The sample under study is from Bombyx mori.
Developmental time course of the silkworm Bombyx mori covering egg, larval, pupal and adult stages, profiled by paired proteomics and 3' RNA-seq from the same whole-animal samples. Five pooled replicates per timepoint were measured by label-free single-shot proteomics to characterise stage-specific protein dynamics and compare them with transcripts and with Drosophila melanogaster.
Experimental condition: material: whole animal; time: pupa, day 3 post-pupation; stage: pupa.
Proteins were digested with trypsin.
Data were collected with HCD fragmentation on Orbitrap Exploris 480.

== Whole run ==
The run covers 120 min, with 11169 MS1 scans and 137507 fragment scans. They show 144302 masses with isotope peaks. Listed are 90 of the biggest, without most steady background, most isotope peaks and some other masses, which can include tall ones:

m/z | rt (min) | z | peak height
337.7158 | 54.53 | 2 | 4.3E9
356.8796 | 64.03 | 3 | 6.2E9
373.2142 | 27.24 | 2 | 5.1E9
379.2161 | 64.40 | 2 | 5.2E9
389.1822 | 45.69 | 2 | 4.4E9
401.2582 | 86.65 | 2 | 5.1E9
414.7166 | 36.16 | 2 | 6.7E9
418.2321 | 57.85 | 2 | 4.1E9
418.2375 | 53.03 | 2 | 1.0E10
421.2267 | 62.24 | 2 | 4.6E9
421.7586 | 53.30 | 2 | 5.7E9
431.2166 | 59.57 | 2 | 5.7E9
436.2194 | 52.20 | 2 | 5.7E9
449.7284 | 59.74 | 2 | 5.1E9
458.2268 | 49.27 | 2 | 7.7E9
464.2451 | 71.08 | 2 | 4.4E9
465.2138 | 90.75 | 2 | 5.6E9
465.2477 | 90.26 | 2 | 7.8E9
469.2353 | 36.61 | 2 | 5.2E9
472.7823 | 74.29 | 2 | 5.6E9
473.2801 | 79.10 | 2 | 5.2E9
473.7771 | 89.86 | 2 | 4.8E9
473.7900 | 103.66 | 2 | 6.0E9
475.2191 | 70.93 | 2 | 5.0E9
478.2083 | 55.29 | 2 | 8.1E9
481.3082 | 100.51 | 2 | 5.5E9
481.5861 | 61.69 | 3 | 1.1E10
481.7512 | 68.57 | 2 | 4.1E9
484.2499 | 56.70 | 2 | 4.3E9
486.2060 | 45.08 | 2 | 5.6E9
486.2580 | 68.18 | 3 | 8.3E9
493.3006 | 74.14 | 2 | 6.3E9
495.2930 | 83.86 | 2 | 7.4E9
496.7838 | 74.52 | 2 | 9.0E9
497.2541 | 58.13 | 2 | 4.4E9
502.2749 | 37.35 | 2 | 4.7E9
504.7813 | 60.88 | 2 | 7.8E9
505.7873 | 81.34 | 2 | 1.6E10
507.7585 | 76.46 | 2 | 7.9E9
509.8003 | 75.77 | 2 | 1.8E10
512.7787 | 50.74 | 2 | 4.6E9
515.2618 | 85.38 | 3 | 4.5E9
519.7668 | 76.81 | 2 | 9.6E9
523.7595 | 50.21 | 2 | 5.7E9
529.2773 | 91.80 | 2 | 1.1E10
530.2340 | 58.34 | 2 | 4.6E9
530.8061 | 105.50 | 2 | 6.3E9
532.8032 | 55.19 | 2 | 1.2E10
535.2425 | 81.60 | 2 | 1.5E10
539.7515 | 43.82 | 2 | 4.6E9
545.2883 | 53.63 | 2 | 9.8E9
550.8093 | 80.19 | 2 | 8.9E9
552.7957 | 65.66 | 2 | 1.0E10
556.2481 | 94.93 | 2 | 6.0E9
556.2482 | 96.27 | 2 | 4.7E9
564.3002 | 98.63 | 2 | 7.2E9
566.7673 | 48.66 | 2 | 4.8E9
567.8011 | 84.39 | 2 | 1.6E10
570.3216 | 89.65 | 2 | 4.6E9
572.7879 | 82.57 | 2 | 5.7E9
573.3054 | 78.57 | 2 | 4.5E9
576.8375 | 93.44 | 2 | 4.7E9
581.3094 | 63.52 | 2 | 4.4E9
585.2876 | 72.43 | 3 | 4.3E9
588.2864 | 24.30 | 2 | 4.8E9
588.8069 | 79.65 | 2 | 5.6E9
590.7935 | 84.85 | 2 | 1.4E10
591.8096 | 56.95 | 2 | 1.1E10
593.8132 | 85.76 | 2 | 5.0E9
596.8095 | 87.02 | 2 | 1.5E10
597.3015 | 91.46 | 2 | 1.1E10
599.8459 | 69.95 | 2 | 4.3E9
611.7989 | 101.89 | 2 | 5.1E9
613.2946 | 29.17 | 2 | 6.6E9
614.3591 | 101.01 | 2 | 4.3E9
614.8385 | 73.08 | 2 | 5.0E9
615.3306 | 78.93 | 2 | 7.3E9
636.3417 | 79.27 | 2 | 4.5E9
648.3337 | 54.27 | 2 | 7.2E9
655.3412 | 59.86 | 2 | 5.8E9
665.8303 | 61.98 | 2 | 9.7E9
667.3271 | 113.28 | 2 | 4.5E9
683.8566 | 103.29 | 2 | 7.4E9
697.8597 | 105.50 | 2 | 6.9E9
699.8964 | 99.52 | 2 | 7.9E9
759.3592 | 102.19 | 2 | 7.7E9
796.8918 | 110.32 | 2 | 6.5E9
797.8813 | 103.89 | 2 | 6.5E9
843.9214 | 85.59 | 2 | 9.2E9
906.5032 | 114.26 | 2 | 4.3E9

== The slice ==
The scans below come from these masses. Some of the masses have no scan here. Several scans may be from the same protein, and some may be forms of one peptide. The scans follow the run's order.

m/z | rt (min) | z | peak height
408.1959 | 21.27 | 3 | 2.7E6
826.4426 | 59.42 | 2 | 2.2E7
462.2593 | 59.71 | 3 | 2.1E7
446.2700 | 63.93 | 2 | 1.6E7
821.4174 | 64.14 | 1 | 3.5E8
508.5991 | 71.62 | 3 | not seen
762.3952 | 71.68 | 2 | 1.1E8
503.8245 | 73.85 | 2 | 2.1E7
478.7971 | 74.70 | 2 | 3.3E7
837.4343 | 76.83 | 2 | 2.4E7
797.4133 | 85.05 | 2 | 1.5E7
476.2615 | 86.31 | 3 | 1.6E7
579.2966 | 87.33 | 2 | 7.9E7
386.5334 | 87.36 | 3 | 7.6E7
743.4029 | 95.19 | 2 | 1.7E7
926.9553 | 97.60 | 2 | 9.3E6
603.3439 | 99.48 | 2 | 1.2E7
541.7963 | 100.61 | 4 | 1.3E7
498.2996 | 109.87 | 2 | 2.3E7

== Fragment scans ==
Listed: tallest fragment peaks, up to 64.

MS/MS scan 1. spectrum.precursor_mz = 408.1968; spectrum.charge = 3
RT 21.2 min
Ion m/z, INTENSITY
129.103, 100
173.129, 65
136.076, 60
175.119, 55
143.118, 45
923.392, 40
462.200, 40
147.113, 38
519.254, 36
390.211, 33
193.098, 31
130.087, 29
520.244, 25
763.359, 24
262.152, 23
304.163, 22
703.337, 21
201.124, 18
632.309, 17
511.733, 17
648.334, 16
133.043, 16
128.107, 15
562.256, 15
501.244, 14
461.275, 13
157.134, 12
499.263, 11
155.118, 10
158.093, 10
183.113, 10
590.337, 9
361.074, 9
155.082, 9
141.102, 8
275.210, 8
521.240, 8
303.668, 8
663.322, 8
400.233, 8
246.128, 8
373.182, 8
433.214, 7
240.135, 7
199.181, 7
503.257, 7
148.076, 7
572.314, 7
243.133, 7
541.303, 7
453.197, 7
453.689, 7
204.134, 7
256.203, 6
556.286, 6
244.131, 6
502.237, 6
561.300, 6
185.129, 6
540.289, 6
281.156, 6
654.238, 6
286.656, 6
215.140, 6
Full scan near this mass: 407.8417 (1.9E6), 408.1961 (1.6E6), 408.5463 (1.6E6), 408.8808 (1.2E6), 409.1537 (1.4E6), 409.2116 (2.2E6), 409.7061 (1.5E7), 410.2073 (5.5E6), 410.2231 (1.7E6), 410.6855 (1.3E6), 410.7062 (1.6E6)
Peaks accounted for: 175.119 = y1 +R; 304.163 = y2 +E; 648.334 = y5 +KSE; 763.359 = y6 +D; 923.392 = y7 +C[Carbamidomethyl]; 462.200 = y7 2+; 511.733 = y8 2+ +V; 562.256 = y9 2+ +T; 201.124 = b2 +VT; 158.093 = y1-NH3; 373.182 = y6-H2O 2+; 453.197 = y7-H2O 2+; 453.689 = y7-NH3 2+; 183.113 = b2-H2O; 173.129 = a2; 133.043 = immonium C(cam)
Top hit: VTVC[Carbamidomethyl]DKSEER
Estimated confidence: confident, 99%
Protein: UDP-glucose 6-dehydrogenase (101740272, A0A8R2AJW8)

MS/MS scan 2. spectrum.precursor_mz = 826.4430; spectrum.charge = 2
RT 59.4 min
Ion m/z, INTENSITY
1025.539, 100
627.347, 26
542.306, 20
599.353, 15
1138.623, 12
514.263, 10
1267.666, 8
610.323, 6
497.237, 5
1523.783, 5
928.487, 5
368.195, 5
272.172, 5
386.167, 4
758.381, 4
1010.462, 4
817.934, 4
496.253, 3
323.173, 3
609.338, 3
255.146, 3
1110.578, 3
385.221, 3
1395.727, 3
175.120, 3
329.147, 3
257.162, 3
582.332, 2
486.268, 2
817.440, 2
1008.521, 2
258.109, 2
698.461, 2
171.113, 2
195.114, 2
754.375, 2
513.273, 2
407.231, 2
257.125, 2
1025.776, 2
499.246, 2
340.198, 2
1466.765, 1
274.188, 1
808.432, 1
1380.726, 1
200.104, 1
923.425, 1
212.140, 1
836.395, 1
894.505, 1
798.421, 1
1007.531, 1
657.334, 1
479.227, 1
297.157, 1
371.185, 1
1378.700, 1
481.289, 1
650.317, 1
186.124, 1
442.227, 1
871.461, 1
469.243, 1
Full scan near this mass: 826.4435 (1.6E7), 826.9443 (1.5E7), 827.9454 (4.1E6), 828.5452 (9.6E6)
Peaks accounted for: 175.120 = y1 +R; 272.172 = y2 +P; 542.306 = y5 +GNV; 657.334 = y6 +D; 758.381 = y7 +T; 871.461 = y8 +L; 928.487 = y9 +G; 1025.539 = y10 +P; 513.273 = y10 2+; 1138.623 = y11 +I; 1267.666 = y12 +E; 1395.727 = y13 +Q; 1466.765 = y14 +A; 1523.783 = y15 +G; 186.124 = b2 +KG; 257.162 = b3 +A; 385.221 = b4 +Q; 514.263 = b5 +E; 627.347 = b6 +I; 894.505 = b9 +PGL; 1110.578 = b11 +TD; 1380.726 = b14 +GNV; 255.146 = y2-NH3; 1007.531 = y10-H2O; 1008.521 = y10-NH3; 1378.700 = y13-NH3; 368.195 = b4-NH3; 496.253 = b5-H2O; 497.237 = b5-NH3; 609.338 = b6-H2O; 610.323 = b6-NH3; 486.268 = a5; 599.353 = a6; 817.440 = precursor-H2O 2+; 817.934 = precursor-NH3 2+; 171.113 = internal GL; 200.104 = internal AQ; 257.125 = internal GAQ; 258.109 = internal QE; 329.147 = internal AQE; 386.167 = internal GAQE; 442.227 = internal AQEI
Top hit: KGAQEIPGLTDGNVPR
Estimated confidence: confident, 99%
Protein: 40S ribosomal protein S6 (RpS6, Q5UAN8)

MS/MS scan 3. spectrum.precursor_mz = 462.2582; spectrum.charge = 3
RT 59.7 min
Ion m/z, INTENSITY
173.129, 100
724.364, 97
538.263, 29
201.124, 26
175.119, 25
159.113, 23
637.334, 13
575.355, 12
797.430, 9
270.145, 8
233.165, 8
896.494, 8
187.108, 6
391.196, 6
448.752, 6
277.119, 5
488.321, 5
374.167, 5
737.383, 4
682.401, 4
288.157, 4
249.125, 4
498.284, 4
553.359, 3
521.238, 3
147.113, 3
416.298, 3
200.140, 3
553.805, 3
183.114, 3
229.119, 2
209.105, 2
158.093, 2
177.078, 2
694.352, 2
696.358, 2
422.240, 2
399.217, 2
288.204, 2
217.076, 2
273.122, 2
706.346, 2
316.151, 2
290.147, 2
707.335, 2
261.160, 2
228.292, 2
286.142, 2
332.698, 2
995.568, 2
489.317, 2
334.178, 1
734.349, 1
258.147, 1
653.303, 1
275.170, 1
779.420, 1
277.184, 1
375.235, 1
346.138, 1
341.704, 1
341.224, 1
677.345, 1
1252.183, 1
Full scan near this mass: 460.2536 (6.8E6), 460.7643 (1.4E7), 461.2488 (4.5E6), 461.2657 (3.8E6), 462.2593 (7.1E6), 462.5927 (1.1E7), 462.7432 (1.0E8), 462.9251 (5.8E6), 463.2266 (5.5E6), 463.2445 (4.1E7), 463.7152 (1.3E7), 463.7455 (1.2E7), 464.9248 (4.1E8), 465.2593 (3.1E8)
Peaks accounted for: 175.119 = y1 +R; 288.204 = y2 +L; 416.298 = y3 +K; 553.359 = y4 +H; 277.184 = y4 2+; 682.401 = y5 +E; 341.704 = y5 2+; 797.430 = y6 +D; 399.217 = y6 2+; 896.494 = y7 +V; 448.752 = y7 2+; 995.568 = y8 +V; 498.284 = y8 2+; 261.160 = b2 +LF; 158.093 = y1-NH3; 200.140 = y3-NH3 2+; 332.698 = y5-H2O 2+; 779.420 = y6-H2O; 553.805 = y9-H2O 2+; 233.165 = a2
Top hit: LFEVVDEHKLR
Estimated confidence: confident, 99%
Protein: 40S ribosomal protein S6 (RpS6, Q5UAN8)

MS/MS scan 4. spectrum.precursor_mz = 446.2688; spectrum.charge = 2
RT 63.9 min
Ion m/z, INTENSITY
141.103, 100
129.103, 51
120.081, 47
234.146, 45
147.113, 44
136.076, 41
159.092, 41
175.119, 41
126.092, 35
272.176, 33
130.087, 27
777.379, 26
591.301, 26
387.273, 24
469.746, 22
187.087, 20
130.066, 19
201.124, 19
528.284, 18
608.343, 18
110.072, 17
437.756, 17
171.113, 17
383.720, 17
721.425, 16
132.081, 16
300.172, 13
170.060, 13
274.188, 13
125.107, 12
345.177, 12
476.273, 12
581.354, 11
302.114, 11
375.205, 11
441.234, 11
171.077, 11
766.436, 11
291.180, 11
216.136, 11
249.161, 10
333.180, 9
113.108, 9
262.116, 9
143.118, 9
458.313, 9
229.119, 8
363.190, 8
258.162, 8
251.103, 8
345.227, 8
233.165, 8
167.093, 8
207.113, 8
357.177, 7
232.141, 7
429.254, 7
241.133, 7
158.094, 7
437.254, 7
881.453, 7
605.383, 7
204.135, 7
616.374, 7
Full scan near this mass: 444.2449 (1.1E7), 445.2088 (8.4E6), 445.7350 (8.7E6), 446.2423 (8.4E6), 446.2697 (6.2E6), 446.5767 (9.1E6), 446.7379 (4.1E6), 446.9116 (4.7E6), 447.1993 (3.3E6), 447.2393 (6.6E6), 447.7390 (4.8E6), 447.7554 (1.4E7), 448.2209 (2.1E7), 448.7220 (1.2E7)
Peaks accounted for: 147.113 = y1 +K; 234.146 = y2 +S; 608.343 = y5 +FNL; 721.425 = y6 +L; 171.113 = b1 +[Acetyl]-K; 129.103 = y1-H2O; 130.087 = y1-NH3; 216.136 = y2-H2O; 528.284 = b4-NH3; 143.118 = a1; 437.756 = precursor-NH3 2+; 375.205 = internal LFN; 120.081 = immonium F
Top hit: [Acetyl]-KLFNLSK
Estimated confidence: probable, 85%
Protein: 40S ribosomal protein S6 (RpS6, Q5UAN8)

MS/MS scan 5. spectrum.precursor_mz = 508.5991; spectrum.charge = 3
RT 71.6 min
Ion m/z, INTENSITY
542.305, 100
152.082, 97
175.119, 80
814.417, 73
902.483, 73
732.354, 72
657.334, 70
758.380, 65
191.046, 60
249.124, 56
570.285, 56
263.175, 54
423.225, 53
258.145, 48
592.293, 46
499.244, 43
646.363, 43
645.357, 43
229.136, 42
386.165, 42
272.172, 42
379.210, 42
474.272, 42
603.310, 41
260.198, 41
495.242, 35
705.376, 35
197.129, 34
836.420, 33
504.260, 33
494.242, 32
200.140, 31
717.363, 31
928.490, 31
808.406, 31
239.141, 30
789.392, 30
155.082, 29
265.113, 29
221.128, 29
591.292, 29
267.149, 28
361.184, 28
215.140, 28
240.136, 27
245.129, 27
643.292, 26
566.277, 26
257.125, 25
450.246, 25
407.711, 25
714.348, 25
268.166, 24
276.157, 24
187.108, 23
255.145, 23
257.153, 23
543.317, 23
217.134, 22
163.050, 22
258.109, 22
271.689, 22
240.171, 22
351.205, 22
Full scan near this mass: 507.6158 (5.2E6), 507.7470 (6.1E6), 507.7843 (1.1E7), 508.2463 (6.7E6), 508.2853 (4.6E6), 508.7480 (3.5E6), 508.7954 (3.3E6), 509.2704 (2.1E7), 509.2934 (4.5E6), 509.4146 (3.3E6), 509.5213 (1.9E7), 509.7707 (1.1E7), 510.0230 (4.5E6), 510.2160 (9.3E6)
Against scan 2, the neutral mass is about 128.10 Da lighter. Recurring here: scan 2's y1, y2, y5, y6, y7 and y9. Moved by the same mass: scan 2's b4 to 257.125 (b3 here), b5 to 386.165 (b4 here), b6 to 499.244 (b5 here).
Peaks accounted for: 175.119 = y1 +R; 272.172 = y2 +P; 542.305 = y5 +GNV; 657.334 = y6 +D; 758.380 = y7 +T; 928.490 = y9 +GL; 423.225 = y12 3+ +EIP; 257.125 = b3 +GAQ; 386.165 = b4 +E; 499.244 = b5 +I; 255.145 = y2-NH3; 504.260 = y10-H2O 2+; 268.166 = internal IPG
Top hit: GAQEIPGLTDGNVPR
Estimated confidence: confident, 99%
Protein: 40S ribosomal protein S6 (RpS6, Q5UAN8)

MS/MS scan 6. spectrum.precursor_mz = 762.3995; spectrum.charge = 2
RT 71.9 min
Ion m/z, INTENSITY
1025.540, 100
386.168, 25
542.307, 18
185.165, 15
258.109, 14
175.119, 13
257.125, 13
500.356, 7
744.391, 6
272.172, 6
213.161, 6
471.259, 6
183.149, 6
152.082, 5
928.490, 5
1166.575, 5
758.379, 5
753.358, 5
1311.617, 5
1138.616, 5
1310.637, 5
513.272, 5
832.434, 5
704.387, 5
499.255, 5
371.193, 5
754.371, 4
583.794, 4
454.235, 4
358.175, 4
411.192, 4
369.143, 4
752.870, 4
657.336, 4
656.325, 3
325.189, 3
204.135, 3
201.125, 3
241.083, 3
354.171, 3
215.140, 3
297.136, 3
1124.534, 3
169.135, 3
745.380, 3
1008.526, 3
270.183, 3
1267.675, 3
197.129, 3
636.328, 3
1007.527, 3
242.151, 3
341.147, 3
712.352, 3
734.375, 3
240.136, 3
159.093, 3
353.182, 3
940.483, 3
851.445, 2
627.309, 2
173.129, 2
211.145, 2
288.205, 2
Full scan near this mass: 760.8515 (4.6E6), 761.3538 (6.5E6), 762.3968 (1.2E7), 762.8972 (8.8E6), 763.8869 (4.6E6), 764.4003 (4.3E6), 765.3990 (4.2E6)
Same neutral mass as scan 5, at another charge and at about the same time. The peaks in common include that scan's b4, b5, y1, y2, y5, y6, y7 and y9.
Peaks accounted for: 175.119 = y1 +R; 272.172 = y2 +P; 542.307 = y5 +GNV; 657.336 = y6 +D; 758.379 = y7 +T; 928.490 = y9 +GL; 1025.540 = y10 +P; 513.272 = y10 2+; 1138.616 = y11 +I; 1267.675 = y12 +E; 257.125 = b3 +GAQ; 386.168 = b4 +E; 499.255 = b5 +I; 1007.527 = y10-H2O; 1008.526 = y10-NH3; 369.143 = b4-NH3; 358.175 = a4; 471.259 = a5; 169.135 = internal VP-CO; 183.149 = internal IP-CO; 197.129 = internal VP; 211.145 = internal IP; 215.140 = internal LT; 258.109 = internal QE; 353.182 = internal QEI-H2O; 371.193 = internal QEI
Top hit: GAQEIPGLTDGNVPR
Estimated confidence: probable, 90%
Protein: 40S ribosomal protein S6 (RpS6, Q5UAN8)

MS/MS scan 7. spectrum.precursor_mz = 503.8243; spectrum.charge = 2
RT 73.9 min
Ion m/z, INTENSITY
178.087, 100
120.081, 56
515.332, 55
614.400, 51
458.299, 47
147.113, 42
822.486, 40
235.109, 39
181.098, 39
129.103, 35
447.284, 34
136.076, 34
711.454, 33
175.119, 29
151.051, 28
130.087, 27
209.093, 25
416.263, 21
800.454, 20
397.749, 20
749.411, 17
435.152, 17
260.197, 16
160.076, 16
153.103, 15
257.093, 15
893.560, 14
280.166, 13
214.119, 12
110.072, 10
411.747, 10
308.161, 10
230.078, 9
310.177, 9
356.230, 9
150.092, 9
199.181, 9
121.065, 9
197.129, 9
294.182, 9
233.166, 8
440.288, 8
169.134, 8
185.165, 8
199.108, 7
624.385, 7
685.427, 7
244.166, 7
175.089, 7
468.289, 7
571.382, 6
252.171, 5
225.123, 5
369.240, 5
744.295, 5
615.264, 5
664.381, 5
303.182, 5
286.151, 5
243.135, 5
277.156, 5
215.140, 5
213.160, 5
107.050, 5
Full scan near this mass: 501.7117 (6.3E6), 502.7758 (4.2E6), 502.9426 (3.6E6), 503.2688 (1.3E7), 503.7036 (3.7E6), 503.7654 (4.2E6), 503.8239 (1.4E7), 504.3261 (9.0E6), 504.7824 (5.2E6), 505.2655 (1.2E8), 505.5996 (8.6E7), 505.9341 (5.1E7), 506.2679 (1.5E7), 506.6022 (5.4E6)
Peaks accounted for: 175.119 = y1 +R; 303.182 = y2 +Q; 416.263 = y3 +L; 515.332 = y4 +V; 614.400 = y5 +V; 711.454 = y6 +P; 356.230 = y6 2+; 397.749 = y7 2+ +T[Dehydrated]; 893.560 = y8 +V; 447.284 = y8 2+; 213.160 = b2 +LV; 286.151 = y2-NH3; 185.165 = a2; 280.166 = internal VT[Dehydrated]P; 440.288 = internal VVLQ
Top hit: LVT[Dehydrated]PVVLQR
Estimated confidence: probable, 90%
Protein: 40S ribosomal protein S6 (RpS6, Q5UAN8)

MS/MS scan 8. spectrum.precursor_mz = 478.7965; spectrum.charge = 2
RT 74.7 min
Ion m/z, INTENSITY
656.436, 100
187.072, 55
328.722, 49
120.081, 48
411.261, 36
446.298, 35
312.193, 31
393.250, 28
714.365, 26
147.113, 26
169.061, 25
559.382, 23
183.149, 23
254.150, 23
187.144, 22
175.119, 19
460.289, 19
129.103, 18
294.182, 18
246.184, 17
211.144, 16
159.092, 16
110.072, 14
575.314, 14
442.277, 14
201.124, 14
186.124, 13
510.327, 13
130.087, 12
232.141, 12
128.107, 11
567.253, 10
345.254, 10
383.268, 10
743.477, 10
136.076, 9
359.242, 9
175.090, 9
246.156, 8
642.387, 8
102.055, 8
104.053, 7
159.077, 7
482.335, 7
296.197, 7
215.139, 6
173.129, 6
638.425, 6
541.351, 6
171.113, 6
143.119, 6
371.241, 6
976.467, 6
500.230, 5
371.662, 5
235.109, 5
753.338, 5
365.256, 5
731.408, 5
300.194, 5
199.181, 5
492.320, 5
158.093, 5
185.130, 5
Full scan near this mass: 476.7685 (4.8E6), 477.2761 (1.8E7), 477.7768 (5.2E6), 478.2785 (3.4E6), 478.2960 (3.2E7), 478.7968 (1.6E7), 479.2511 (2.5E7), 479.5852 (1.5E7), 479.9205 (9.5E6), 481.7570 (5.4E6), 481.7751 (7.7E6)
Peaks accounted for: none made
Top hit: unassigned
Some peaks fit a peptide that may have been co-isolated: TIRPMDFDTIAR (3+), giving 175.119 = y1; 215.139 = b2; 246.156 = y2; 359.242 = y3; 371.241 = b3; 460.289 = y4; 575.314 = y5; 714.365 = b6

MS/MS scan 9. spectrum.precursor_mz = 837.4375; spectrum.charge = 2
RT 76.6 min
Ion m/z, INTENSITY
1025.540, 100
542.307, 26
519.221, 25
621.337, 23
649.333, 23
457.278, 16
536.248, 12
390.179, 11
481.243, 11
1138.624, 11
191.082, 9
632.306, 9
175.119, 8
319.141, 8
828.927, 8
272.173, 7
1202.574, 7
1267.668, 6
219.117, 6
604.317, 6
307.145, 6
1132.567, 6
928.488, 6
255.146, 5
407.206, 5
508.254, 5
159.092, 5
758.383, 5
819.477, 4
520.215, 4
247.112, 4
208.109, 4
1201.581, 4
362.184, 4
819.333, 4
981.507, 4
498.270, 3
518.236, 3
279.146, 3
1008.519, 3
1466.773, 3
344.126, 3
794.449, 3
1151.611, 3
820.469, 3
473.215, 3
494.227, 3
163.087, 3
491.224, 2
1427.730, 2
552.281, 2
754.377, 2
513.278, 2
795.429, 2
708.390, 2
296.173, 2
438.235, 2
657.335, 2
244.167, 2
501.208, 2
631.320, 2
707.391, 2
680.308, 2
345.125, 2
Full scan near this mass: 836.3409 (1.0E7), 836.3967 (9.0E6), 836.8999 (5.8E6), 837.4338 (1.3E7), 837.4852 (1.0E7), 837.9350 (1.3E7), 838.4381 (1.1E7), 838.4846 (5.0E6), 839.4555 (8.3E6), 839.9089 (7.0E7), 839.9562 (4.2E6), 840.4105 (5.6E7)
Peaks accounted for: none made
Top hit: unassigned

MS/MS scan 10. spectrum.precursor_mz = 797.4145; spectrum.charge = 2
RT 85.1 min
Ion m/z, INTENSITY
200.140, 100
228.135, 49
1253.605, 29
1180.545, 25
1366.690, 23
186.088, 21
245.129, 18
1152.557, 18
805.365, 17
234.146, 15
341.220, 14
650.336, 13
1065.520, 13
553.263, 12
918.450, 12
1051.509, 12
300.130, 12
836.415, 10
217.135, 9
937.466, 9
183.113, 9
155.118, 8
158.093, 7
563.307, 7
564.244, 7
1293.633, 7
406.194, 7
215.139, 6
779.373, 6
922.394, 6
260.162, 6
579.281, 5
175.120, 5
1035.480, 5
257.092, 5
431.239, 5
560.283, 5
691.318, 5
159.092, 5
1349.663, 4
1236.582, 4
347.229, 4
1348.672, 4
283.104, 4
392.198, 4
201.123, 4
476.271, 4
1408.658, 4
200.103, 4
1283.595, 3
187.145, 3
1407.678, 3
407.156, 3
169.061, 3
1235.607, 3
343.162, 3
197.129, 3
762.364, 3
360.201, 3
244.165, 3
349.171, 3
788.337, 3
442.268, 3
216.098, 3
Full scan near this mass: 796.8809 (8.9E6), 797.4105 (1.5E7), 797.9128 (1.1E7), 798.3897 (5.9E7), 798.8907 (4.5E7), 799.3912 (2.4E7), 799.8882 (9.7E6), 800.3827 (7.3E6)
Peaks accounted for: 234.146 = y2 +SK; 347.229 = y3 +L; 476.271 = y4 +E; 563.307 = y5 +S; 650.336 = y6 +S; 836.415 = y7 +W; 937.466 = y8 +T; 1051.509 = y9 +N; 1152.557 = y10 +T; 1253.605 = y11 +T; 1366.690 = y12 +L; 228.135 = b2 +NI; 341.220 = b3 +L; 442.268 = b4 +T; 1236.582 = y11-NH3; 1348.672 = y12-H2O; 1349.663 = y12-NH3; 200.140 = a2; 183.113 = internal LS-H2O; 187.145 = internal LT-CO; 197.129 = internal LT-H2O; 201.123 = internal LS; 215.139 = internal LT; 216.098 = internal TN; 159.092 = immonium W
Top hit: NILTTNTWSSELSK
Estimated confidence: confident, 99%
Protein: UDP-glucose 6-dehydrogenase (101740272, A0A8R2AJW8)
Probably co-isolated: AGALTFLC[Carbamidomethyl]GDEATAAK (2+), giving 200.103 = b3; 762.364 = y8; 922.394 = y9; 1035.480 = y10; 1283.595 = y12

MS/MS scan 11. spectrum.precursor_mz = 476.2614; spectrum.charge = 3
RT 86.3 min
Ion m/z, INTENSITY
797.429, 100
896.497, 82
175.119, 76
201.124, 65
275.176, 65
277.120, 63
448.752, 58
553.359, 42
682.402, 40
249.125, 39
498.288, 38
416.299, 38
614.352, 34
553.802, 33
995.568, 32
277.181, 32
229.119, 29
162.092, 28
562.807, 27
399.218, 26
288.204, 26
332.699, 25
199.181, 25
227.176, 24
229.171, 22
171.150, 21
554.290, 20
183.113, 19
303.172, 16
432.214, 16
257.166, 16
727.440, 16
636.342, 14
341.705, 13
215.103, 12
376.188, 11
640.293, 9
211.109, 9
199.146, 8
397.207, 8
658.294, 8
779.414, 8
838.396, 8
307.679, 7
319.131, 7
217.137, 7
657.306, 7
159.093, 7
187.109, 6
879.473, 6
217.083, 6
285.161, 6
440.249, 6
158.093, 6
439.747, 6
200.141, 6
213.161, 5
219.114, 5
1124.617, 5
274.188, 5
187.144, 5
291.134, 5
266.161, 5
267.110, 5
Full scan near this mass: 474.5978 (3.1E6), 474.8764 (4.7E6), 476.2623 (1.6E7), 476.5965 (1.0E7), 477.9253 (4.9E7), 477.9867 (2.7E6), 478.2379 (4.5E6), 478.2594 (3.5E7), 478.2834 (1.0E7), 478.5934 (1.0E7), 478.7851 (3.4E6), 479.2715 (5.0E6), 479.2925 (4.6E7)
Against scan 3, this peptide measures about 42.01 Da heavier. Shared peaks include scan 3's y5, y5 2+, y6, y6 2+, y7, y7 2+, y8 and y8 2+. Moved by the same mass: scan 3's b2 to 303.172.
Peaks accounted for: 175.119 = y1 +R; 288.204 = y2 +L; 416.299 = y3 +K; 553.359 = y4 +H; 277.181 = y4 2+; 682.402 = y5 +E; 341.705 = y5 2+; 797.429 = y6 +D; 399.218 = y6 2+; 896.497 = y7 +V; 448.752 = y7 2+; 995.568 = y8 +V; 498.288 = y8 2+; 1124.617 = y9 +E; 562.807 = y9 2+; 636.342 = y10 2+ +F; 303.172 = b2 +[Acetyl]-LF; 432.214 = b3 +E; 158.093 = y1-NH3; 200.141 = y3-NH3 2+; 332.699 = y5-H2O 2+; 779.414 = y6-H2O; 879.473 = y7-NH3; 439.747 = y7-H2O 2+; 553.802 = y9-H2O 2+; 554.290 = y9-NH3 2+; 285.161 = b2-H2O; 275.176 = a2; 171.150 = internal VV-CO; 187.109 = internal VD-CO; 199.146 = internal VV; 201.124 = internal EV-CO; 211.109 = internal EV-H2O; 215.103 = internal VD; 229.119 = internal EV; 249.125 = internal FE-CO; 266.161 = internal HK; 267.110 = internal EH; 277.120 = internal FE; 376.188 = internal FEV; 440.249 = y7-H2O 2+ M+1
Top hit: [Acetyl]-LFEVVDEHKLR
Estimated confidence: probable, 85%
Protein: 40S ribosomal protein S6 (RpS6, Q5UAN8)

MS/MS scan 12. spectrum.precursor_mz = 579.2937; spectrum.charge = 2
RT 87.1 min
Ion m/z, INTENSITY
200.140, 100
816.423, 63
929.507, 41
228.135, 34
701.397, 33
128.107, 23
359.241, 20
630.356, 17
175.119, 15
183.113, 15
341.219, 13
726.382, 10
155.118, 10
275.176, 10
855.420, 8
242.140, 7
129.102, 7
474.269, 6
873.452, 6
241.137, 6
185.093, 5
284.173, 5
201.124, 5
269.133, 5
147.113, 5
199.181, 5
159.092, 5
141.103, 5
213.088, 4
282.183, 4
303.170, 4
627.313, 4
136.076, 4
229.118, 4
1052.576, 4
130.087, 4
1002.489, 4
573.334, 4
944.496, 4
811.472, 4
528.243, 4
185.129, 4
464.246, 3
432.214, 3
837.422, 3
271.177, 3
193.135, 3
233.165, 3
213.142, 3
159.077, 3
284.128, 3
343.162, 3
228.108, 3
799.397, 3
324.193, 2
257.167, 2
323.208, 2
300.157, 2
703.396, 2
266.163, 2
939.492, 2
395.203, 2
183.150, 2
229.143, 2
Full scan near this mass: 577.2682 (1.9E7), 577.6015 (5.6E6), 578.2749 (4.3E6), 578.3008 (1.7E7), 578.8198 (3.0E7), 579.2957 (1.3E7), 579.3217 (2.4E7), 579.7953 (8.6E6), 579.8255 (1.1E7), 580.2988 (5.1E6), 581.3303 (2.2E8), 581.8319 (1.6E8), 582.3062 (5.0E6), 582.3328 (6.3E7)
Against scan 11, this peptide measures about 269.19 Da lighter. Recurring here: scan 11's b2 and b3. Moved by the same mass: that scan's y3 to 147.113 (y1 here), y4 to 284.173 (y2 here), y6 to 528.243 (y4 here), y7 to 627.313 (y5 here), y8 to 726.382 (y6 here).
Peaks accounted for: 147.113 = y1 +K; 284.173 = y2 +H; 528.243 = y4 +DE; 627.313 = y5 +V; 726.382 = y6 +V; 855.420 = y7 +E; 1002.489 = y8 +F; 303.170 = b2 +[Acetyl]-LF; 432.214 = b3 +E; 630.356 = b5 +VV; 129.102 = y1-H2O; 130.087 = y1-NH3; 266.163 = y2-H2O; 395.203 = y3-H2O; 837.422 = y7-H2O; 128.107 = a1; 275.176 = a2
Top hit: [Acetyl]-LFEVVDEHK
Estimated confidence: probable, 85%
Protein: 40S ribosomal protein S6 (RpS6, Q5UAN8)

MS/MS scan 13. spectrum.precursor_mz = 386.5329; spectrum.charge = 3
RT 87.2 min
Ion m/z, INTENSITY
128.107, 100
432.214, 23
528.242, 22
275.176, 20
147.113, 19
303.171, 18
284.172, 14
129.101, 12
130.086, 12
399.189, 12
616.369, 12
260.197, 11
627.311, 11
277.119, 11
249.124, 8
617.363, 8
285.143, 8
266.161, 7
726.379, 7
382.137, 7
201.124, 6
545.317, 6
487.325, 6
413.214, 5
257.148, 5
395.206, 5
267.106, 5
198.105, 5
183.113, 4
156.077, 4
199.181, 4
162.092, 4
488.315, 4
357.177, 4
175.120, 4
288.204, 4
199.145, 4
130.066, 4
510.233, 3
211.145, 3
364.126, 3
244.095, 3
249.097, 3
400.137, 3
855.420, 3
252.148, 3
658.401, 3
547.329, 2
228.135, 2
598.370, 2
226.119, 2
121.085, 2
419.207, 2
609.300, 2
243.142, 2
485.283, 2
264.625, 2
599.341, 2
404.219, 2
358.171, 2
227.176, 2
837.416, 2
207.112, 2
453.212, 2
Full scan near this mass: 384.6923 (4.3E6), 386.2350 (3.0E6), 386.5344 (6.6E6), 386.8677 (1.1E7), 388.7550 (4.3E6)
Same neutral mass as scan 12, at another charge and at about the same time. Shared peaks include that scan's b2, b3, y1, y2, y4, y5, y6 and y7.
Peaks accounted for: 147.113 = y1 +K; 284.172 = y2 +H; 413.214 = y3 +E; 207.112 = y3 2+; 528.242 = y4 +D; 264.625 = y4 2+; 627.311 = y5 +V; 726.379 = y6 +V; 855.420 = y7 +E; 303.171 = b2 +[Acetyl]-LF; 432.214 = b3 +E; 129.101 = y1-H2O; 130.086 = y1-NH3; 266.161 = y2-H2O; 395.206 = y3-H2O; 198.105 = y3-H2O 2+; 510.233 = y4-H2O; 609.300 = y5-H2O; 837.416 = y7-H2O; 419.207 = y7-H2O 2+; 128.107 = a1; 275.176 = a2; 404.219 = a3; 199.145 = internal VV; 249.124 = internal FE-CO; 277.119 = internal FE; 364.126 = internal DEH-H2O; 382.137 = internal DEH
Top hit: [Acetyl]-LFEVVDEHK
Estimated confidence: probable, 85%
Protein: 40S ribosomal protein S6 (RpS6, Q5UAN8)

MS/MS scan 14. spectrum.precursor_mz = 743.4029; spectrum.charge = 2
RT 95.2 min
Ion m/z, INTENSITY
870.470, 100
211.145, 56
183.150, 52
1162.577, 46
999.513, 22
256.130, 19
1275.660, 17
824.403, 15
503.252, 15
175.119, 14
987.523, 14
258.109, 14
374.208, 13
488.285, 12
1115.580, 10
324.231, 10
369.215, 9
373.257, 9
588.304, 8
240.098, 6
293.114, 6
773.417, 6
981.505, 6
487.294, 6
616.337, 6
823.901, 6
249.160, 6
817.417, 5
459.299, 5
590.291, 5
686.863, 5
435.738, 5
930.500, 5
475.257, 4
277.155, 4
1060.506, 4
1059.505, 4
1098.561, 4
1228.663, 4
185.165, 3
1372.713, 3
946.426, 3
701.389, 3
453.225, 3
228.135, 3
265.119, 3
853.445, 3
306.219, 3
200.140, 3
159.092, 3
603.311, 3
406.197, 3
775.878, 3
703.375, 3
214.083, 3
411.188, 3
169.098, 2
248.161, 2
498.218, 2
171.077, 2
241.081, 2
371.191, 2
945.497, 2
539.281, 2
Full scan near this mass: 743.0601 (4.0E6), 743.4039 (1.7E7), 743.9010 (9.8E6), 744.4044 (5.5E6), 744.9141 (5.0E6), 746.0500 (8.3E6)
Peaks accounted for: 175.119 = y1 +R; 373.257 = y3 +VV; 488.285 = y4 +D; 603.311 = y5 +D; 773.417 = y7 +GL; 870.470 = y8 +P; 435.738 = y8 2+; 999.513 = y9 +E; 1162.577 = y10 +Y; 1275.660 = y11 +I; 1372.713 = y12 +P; 686.863 = y12 2+; 211.145 = b2 +LP; 324.231 = b3 +I; 487.294 = b4 +Y; 616.337 = b5 +E; 853.445 = y8-NH3; 981.505 = y9-H2O; 306.219 = b3-H2O; 183.150 = a2; 459.299 = a4; 249.160 = internal IY-CO; 265.119 = internal YE-CO; 277.155 = internal IY; 293.114 = internal YE; 374.208 = internal PIY; 406.197 = internal IYE; 498.218 = internal PGLDD; 503.252 = internal PIYE
Top hit: LPIYEPGLDDVVR
Estimated confidence: confident, 99%
Protein: UDP-glucose 6-dehydrogenase (101740272, A0A8R2AJW8)

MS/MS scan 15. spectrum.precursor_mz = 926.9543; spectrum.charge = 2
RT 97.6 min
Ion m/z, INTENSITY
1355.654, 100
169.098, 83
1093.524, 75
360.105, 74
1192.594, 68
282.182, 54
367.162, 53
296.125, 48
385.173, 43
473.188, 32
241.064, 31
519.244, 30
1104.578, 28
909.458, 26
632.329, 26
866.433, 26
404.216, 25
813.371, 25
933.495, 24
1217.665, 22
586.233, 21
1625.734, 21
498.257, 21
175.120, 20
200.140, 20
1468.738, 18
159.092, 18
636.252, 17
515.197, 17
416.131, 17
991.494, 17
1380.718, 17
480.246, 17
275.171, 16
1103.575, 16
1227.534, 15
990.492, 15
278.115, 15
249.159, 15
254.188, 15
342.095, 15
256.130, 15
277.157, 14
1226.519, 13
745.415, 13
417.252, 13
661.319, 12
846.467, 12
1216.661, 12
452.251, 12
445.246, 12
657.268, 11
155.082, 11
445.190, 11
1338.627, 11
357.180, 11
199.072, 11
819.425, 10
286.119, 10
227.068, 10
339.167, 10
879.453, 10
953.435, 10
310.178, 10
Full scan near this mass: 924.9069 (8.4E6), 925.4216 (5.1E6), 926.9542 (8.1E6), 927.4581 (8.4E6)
Peaks accounted for: 275.171 = y3 +GAK; 404.216 = y4 +E; 519.244 = y5 +D; 632.329 = y6 +L; 745.415 = y7 +L; 846.467 = y8 +T; 933.495 = y9 +S; 1093.524 = y10 +C[Carbamidomethyl]; 1192.594 = y11 +V; 1355.654 = y12 +Y; 1468.738 = y13 +I; 385.173 = b4; 498.257 = b5 +I; 661.319 = b6 +Y; 200.140 = y2-H2O; 1338.627 = y12-NH3; 199.072 = b2-H2O; 296.125 = b3-H2O; 367.162 = b4-H2O; 480.246 = b5-H2O; 357.180 = a4; 169.098 = internal PA; 249.159 = internal IY-CO; 256.130 = internal SPA; 277.157 = internal IY; 282.182 = internal PAI; 445.246 = internal PAIY
Top hit: ESPAIYVC[Carbamidomethyl]STLLDEGAK
Estimated confidence: confident, 99%
Protein: UDP-glucose 6-dehydrogenase (101740272, A0A8R2AJW8)

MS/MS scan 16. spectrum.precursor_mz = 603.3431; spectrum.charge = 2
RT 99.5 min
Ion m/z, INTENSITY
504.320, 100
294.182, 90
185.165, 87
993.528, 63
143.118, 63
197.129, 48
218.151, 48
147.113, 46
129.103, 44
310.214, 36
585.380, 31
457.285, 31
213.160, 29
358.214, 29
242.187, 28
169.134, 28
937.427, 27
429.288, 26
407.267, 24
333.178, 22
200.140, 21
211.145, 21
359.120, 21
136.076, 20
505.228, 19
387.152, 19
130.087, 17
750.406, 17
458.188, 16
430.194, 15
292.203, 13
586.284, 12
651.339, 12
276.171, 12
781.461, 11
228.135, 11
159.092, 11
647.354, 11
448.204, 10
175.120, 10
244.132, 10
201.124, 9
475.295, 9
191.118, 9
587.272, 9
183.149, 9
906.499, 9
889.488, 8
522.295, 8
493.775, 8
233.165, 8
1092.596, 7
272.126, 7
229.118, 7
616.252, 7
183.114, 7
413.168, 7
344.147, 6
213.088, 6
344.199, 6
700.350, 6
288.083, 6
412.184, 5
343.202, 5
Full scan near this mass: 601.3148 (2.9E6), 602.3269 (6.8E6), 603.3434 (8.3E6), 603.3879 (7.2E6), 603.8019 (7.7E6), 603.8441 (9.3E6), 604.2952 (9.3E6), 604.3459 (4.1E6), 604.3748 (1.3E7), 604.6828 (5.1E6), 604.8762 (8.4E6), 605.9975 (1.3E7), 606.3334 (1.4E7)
Peaks accounted for: 147.113 = y1 +K; 294.182 = y2 +F; 407.267 = y3 +L; 522.295 = y4 +D; 651.339 = y5 +E; 750.406 = y6 +V; 906.499 = y8 +GV; 993.528 = y9 +S; 1092.596 = y10 +V; 213.160 = b2 +IV; 129.103 = y1-H2O; 130.087 = y1-NH3; 276.171 = y2-H2O; 185.165 = a2; 244.132 = internal VSG; 344.147 = internal VED; 505.228 = internal EDLF
Top hit: IVSGVVEDLFK
Estimated confidence: confident, 99%
Protein: Arf-GAP with Rho-GAP domain, ANK repeat and PH domain-containing protein 2 (A0A8R1WPE0)

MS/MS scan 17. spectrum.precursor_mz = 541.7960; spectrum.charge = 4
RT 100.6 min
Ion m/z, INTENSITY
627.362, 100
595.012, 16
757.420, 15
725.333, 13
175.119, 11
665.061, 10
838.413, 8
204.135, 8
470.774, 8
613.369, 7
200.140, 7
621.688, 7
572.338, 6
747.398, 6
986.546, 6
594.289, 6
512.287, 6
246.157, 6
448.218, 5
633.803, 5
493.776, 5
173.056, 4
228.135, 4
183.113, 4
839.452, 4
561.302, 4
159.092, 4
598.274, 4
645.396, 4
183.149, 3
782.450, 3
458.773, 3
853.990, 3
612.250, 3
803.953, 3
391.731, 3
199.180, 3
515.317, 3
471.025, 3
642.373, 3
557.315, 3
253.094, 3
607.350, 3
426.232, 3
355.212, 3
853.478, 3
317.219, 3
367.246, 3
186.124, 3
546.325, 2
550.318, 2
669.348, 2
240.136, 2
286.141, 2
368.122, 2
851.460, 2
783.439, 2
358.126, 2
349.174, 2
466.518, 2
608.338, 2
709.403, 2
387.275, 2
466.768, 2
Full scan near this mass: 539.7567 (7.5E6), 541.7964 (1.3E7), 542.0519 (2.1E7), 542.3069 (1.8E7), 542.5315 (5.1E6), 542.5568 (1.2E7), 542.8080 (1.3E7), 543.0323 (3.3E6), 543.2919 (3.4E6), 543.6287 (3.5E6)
Peaks accounted for: 204.135 = y2 +GK; 317.219 = y3 +I; 546.325 = y5 +QT; 645.396 = y6 +V; 782.450 = y7 +H; 391.731 = y7 2+; 986.546 = y9 +GF; 493.776 = y9 2+; 550.318 = y10 2+ +I; 240.136 = b4 2+; 594.289 = b5 +D; 725.333 = b6 +M; 838.413 = b7 +L; 186.124 = y2-H2O; 199.180 = a2
Top hit: ILDHDMLINIGFHVQTIGK
Estimated confidence: confident, 99%
Protein: UDP-glucose 6-dehydrogenase (101740272, A0A8R2AJW8)

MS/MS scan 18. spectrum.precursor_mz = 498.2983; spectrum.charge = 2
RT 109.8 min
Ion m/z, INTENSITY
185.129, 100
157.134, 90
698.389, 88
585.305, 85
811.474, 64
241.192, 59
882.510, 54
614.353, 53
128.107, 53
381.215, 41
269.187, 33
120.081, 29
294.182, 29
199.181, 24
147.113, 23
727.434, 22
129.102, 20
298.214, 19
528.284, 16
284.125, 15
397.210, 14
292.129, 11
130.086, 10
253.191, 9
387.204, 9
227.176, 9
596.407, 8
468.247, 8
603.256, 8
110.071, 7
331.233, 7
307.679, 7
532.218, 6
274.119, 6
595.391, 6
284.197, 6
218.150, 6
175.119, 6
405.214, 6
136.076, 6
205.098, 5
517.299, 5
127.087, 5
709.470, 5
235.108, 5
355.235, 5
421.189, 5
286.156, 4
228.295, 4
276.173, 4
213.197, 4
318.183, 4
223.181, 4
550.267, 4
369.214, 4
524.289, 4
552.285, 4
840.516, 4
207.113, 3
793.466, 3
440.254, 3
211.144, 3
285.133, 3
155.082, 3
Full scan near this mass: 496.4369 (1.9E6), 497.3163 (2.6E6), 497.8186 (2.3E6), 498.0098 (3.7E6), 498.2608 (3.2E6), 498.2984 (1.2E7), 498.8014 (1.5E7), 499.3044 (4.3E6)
Peaks accounted for: 147.113 = y1 +K; 294.182 = y2 +F; 381.215 = y3 +S; 528.284 = y4 +F; 585.305 = y5 +G; 698.389 = y6 +L; 811.474 = y7 +I; 882.510 = y8 +A; 185.129 = b2 +IA; 298.214 = b3 +I; 129.102 = y1-H2O; 130.086 = y1-NH3; 276.173 = y2-H2O; 793.466 = y7-H2O; 157.134 = a2; 199.181 = internal IL-CO; 205.098 = internal GF; 207.113 = internal FS-CO; 227.176 = internal IL; 235.108 = internal FS; 274.119 = internal GFS-H2O; 284.197 = internal ILG; 292.129 = internal GFS; 318.183 = internal LGF; 355.235 = internal AILG; 405.214 = internal LGFS; 120.081 = immonium F
Top hit: IAILGFSFK
Estimated confidence: confident, 99%
Protein: UDP-glucose 6-dehydrogenase (101740272, A0A8R2AJW8)

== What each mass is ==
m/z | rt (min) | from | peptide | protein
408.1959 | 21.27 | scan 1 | VTVC[Carbamidomethyl]DKSEER | UDP-glucose 6-dehydrogenase (A0A8R2AJW8)
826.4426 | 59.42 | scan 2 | KGAQEIPGLTDGNVPR | RpS6
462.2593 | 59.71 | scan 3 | LFEVVDEHKLR | RpS6
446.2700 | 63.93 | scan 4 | [Acetyl]-KLFNLSK | RpS6
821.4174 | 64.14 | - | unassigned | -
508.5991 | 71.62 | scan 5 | GAQEIPGLTDGNVPR | RpS6
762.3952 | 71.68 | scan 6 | GAQEIPGLTDGNVPR | RpS6
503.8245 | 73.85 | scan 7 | LVT[Dehydrated]PVVLQR | RpS6
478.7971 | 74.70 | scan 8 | unassigned | -
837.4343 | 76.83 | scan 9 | unassigned | -
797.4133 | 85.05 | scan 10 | NILTTNTWSSELSK | UDP-glucose 6-dehydrogenase (A0A8R2AJW8)
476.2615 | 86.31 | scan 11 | [Acetyl]-LFEVVDEHKLR | RpS6
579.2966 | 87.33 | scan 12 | [Acetyl]-LFEVVDEHK | RpS6
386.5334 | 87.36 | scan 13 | [Acetyl]-LFEVVDEHK | RpS6
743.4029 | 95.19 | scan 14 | LPIYEPGLDDVVR | UDP-glucose 6-dehydrogenase (A0A8R2AJW8)
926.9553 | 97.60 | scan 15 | ESPAIYVC[Carbamidomethyl]STLLDEGAK | UDP-glucose 6-dehydrogenase (A0A8R2AJW8)
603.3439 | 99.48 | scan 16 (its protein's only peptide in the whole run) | IVSGVVEDLFK | Arf-GAP with Rho-GAP domain, ANK repeat and PH domain-containing protein 2 (A0A8R1WPE0) (rests on one peptide)
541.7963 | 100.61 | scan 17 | ILDHDMLINIGFHVQTIGK | UDP-glucose 6-dehydrogenase (A0A8R2AJW8)
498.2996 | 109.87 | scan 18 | IAILGFSFK | UDP-glucose 6-dehydrogenase (A0A8R2AJW8)

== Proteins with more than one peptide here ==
- Scans 1, 10, 14, 15, 17 and 18: 6 peptides of UDP-glucose 6-dehydrogenase (101740272, A0A8R2AJW8). These scans cover residues 31-40, 49-61, 206-219, 330-338, 346-362 and 444-462 of its 479 residues.
- Scans 2, 3, 4, 5, 6, 7, 11, 12 and 13: 6 peptides of 40S ribosomal protein S6 (RpS6, Q5UAN8). These scans cover residues 15-25, 116-131, 143-149 and 183-191 of its 253 residues.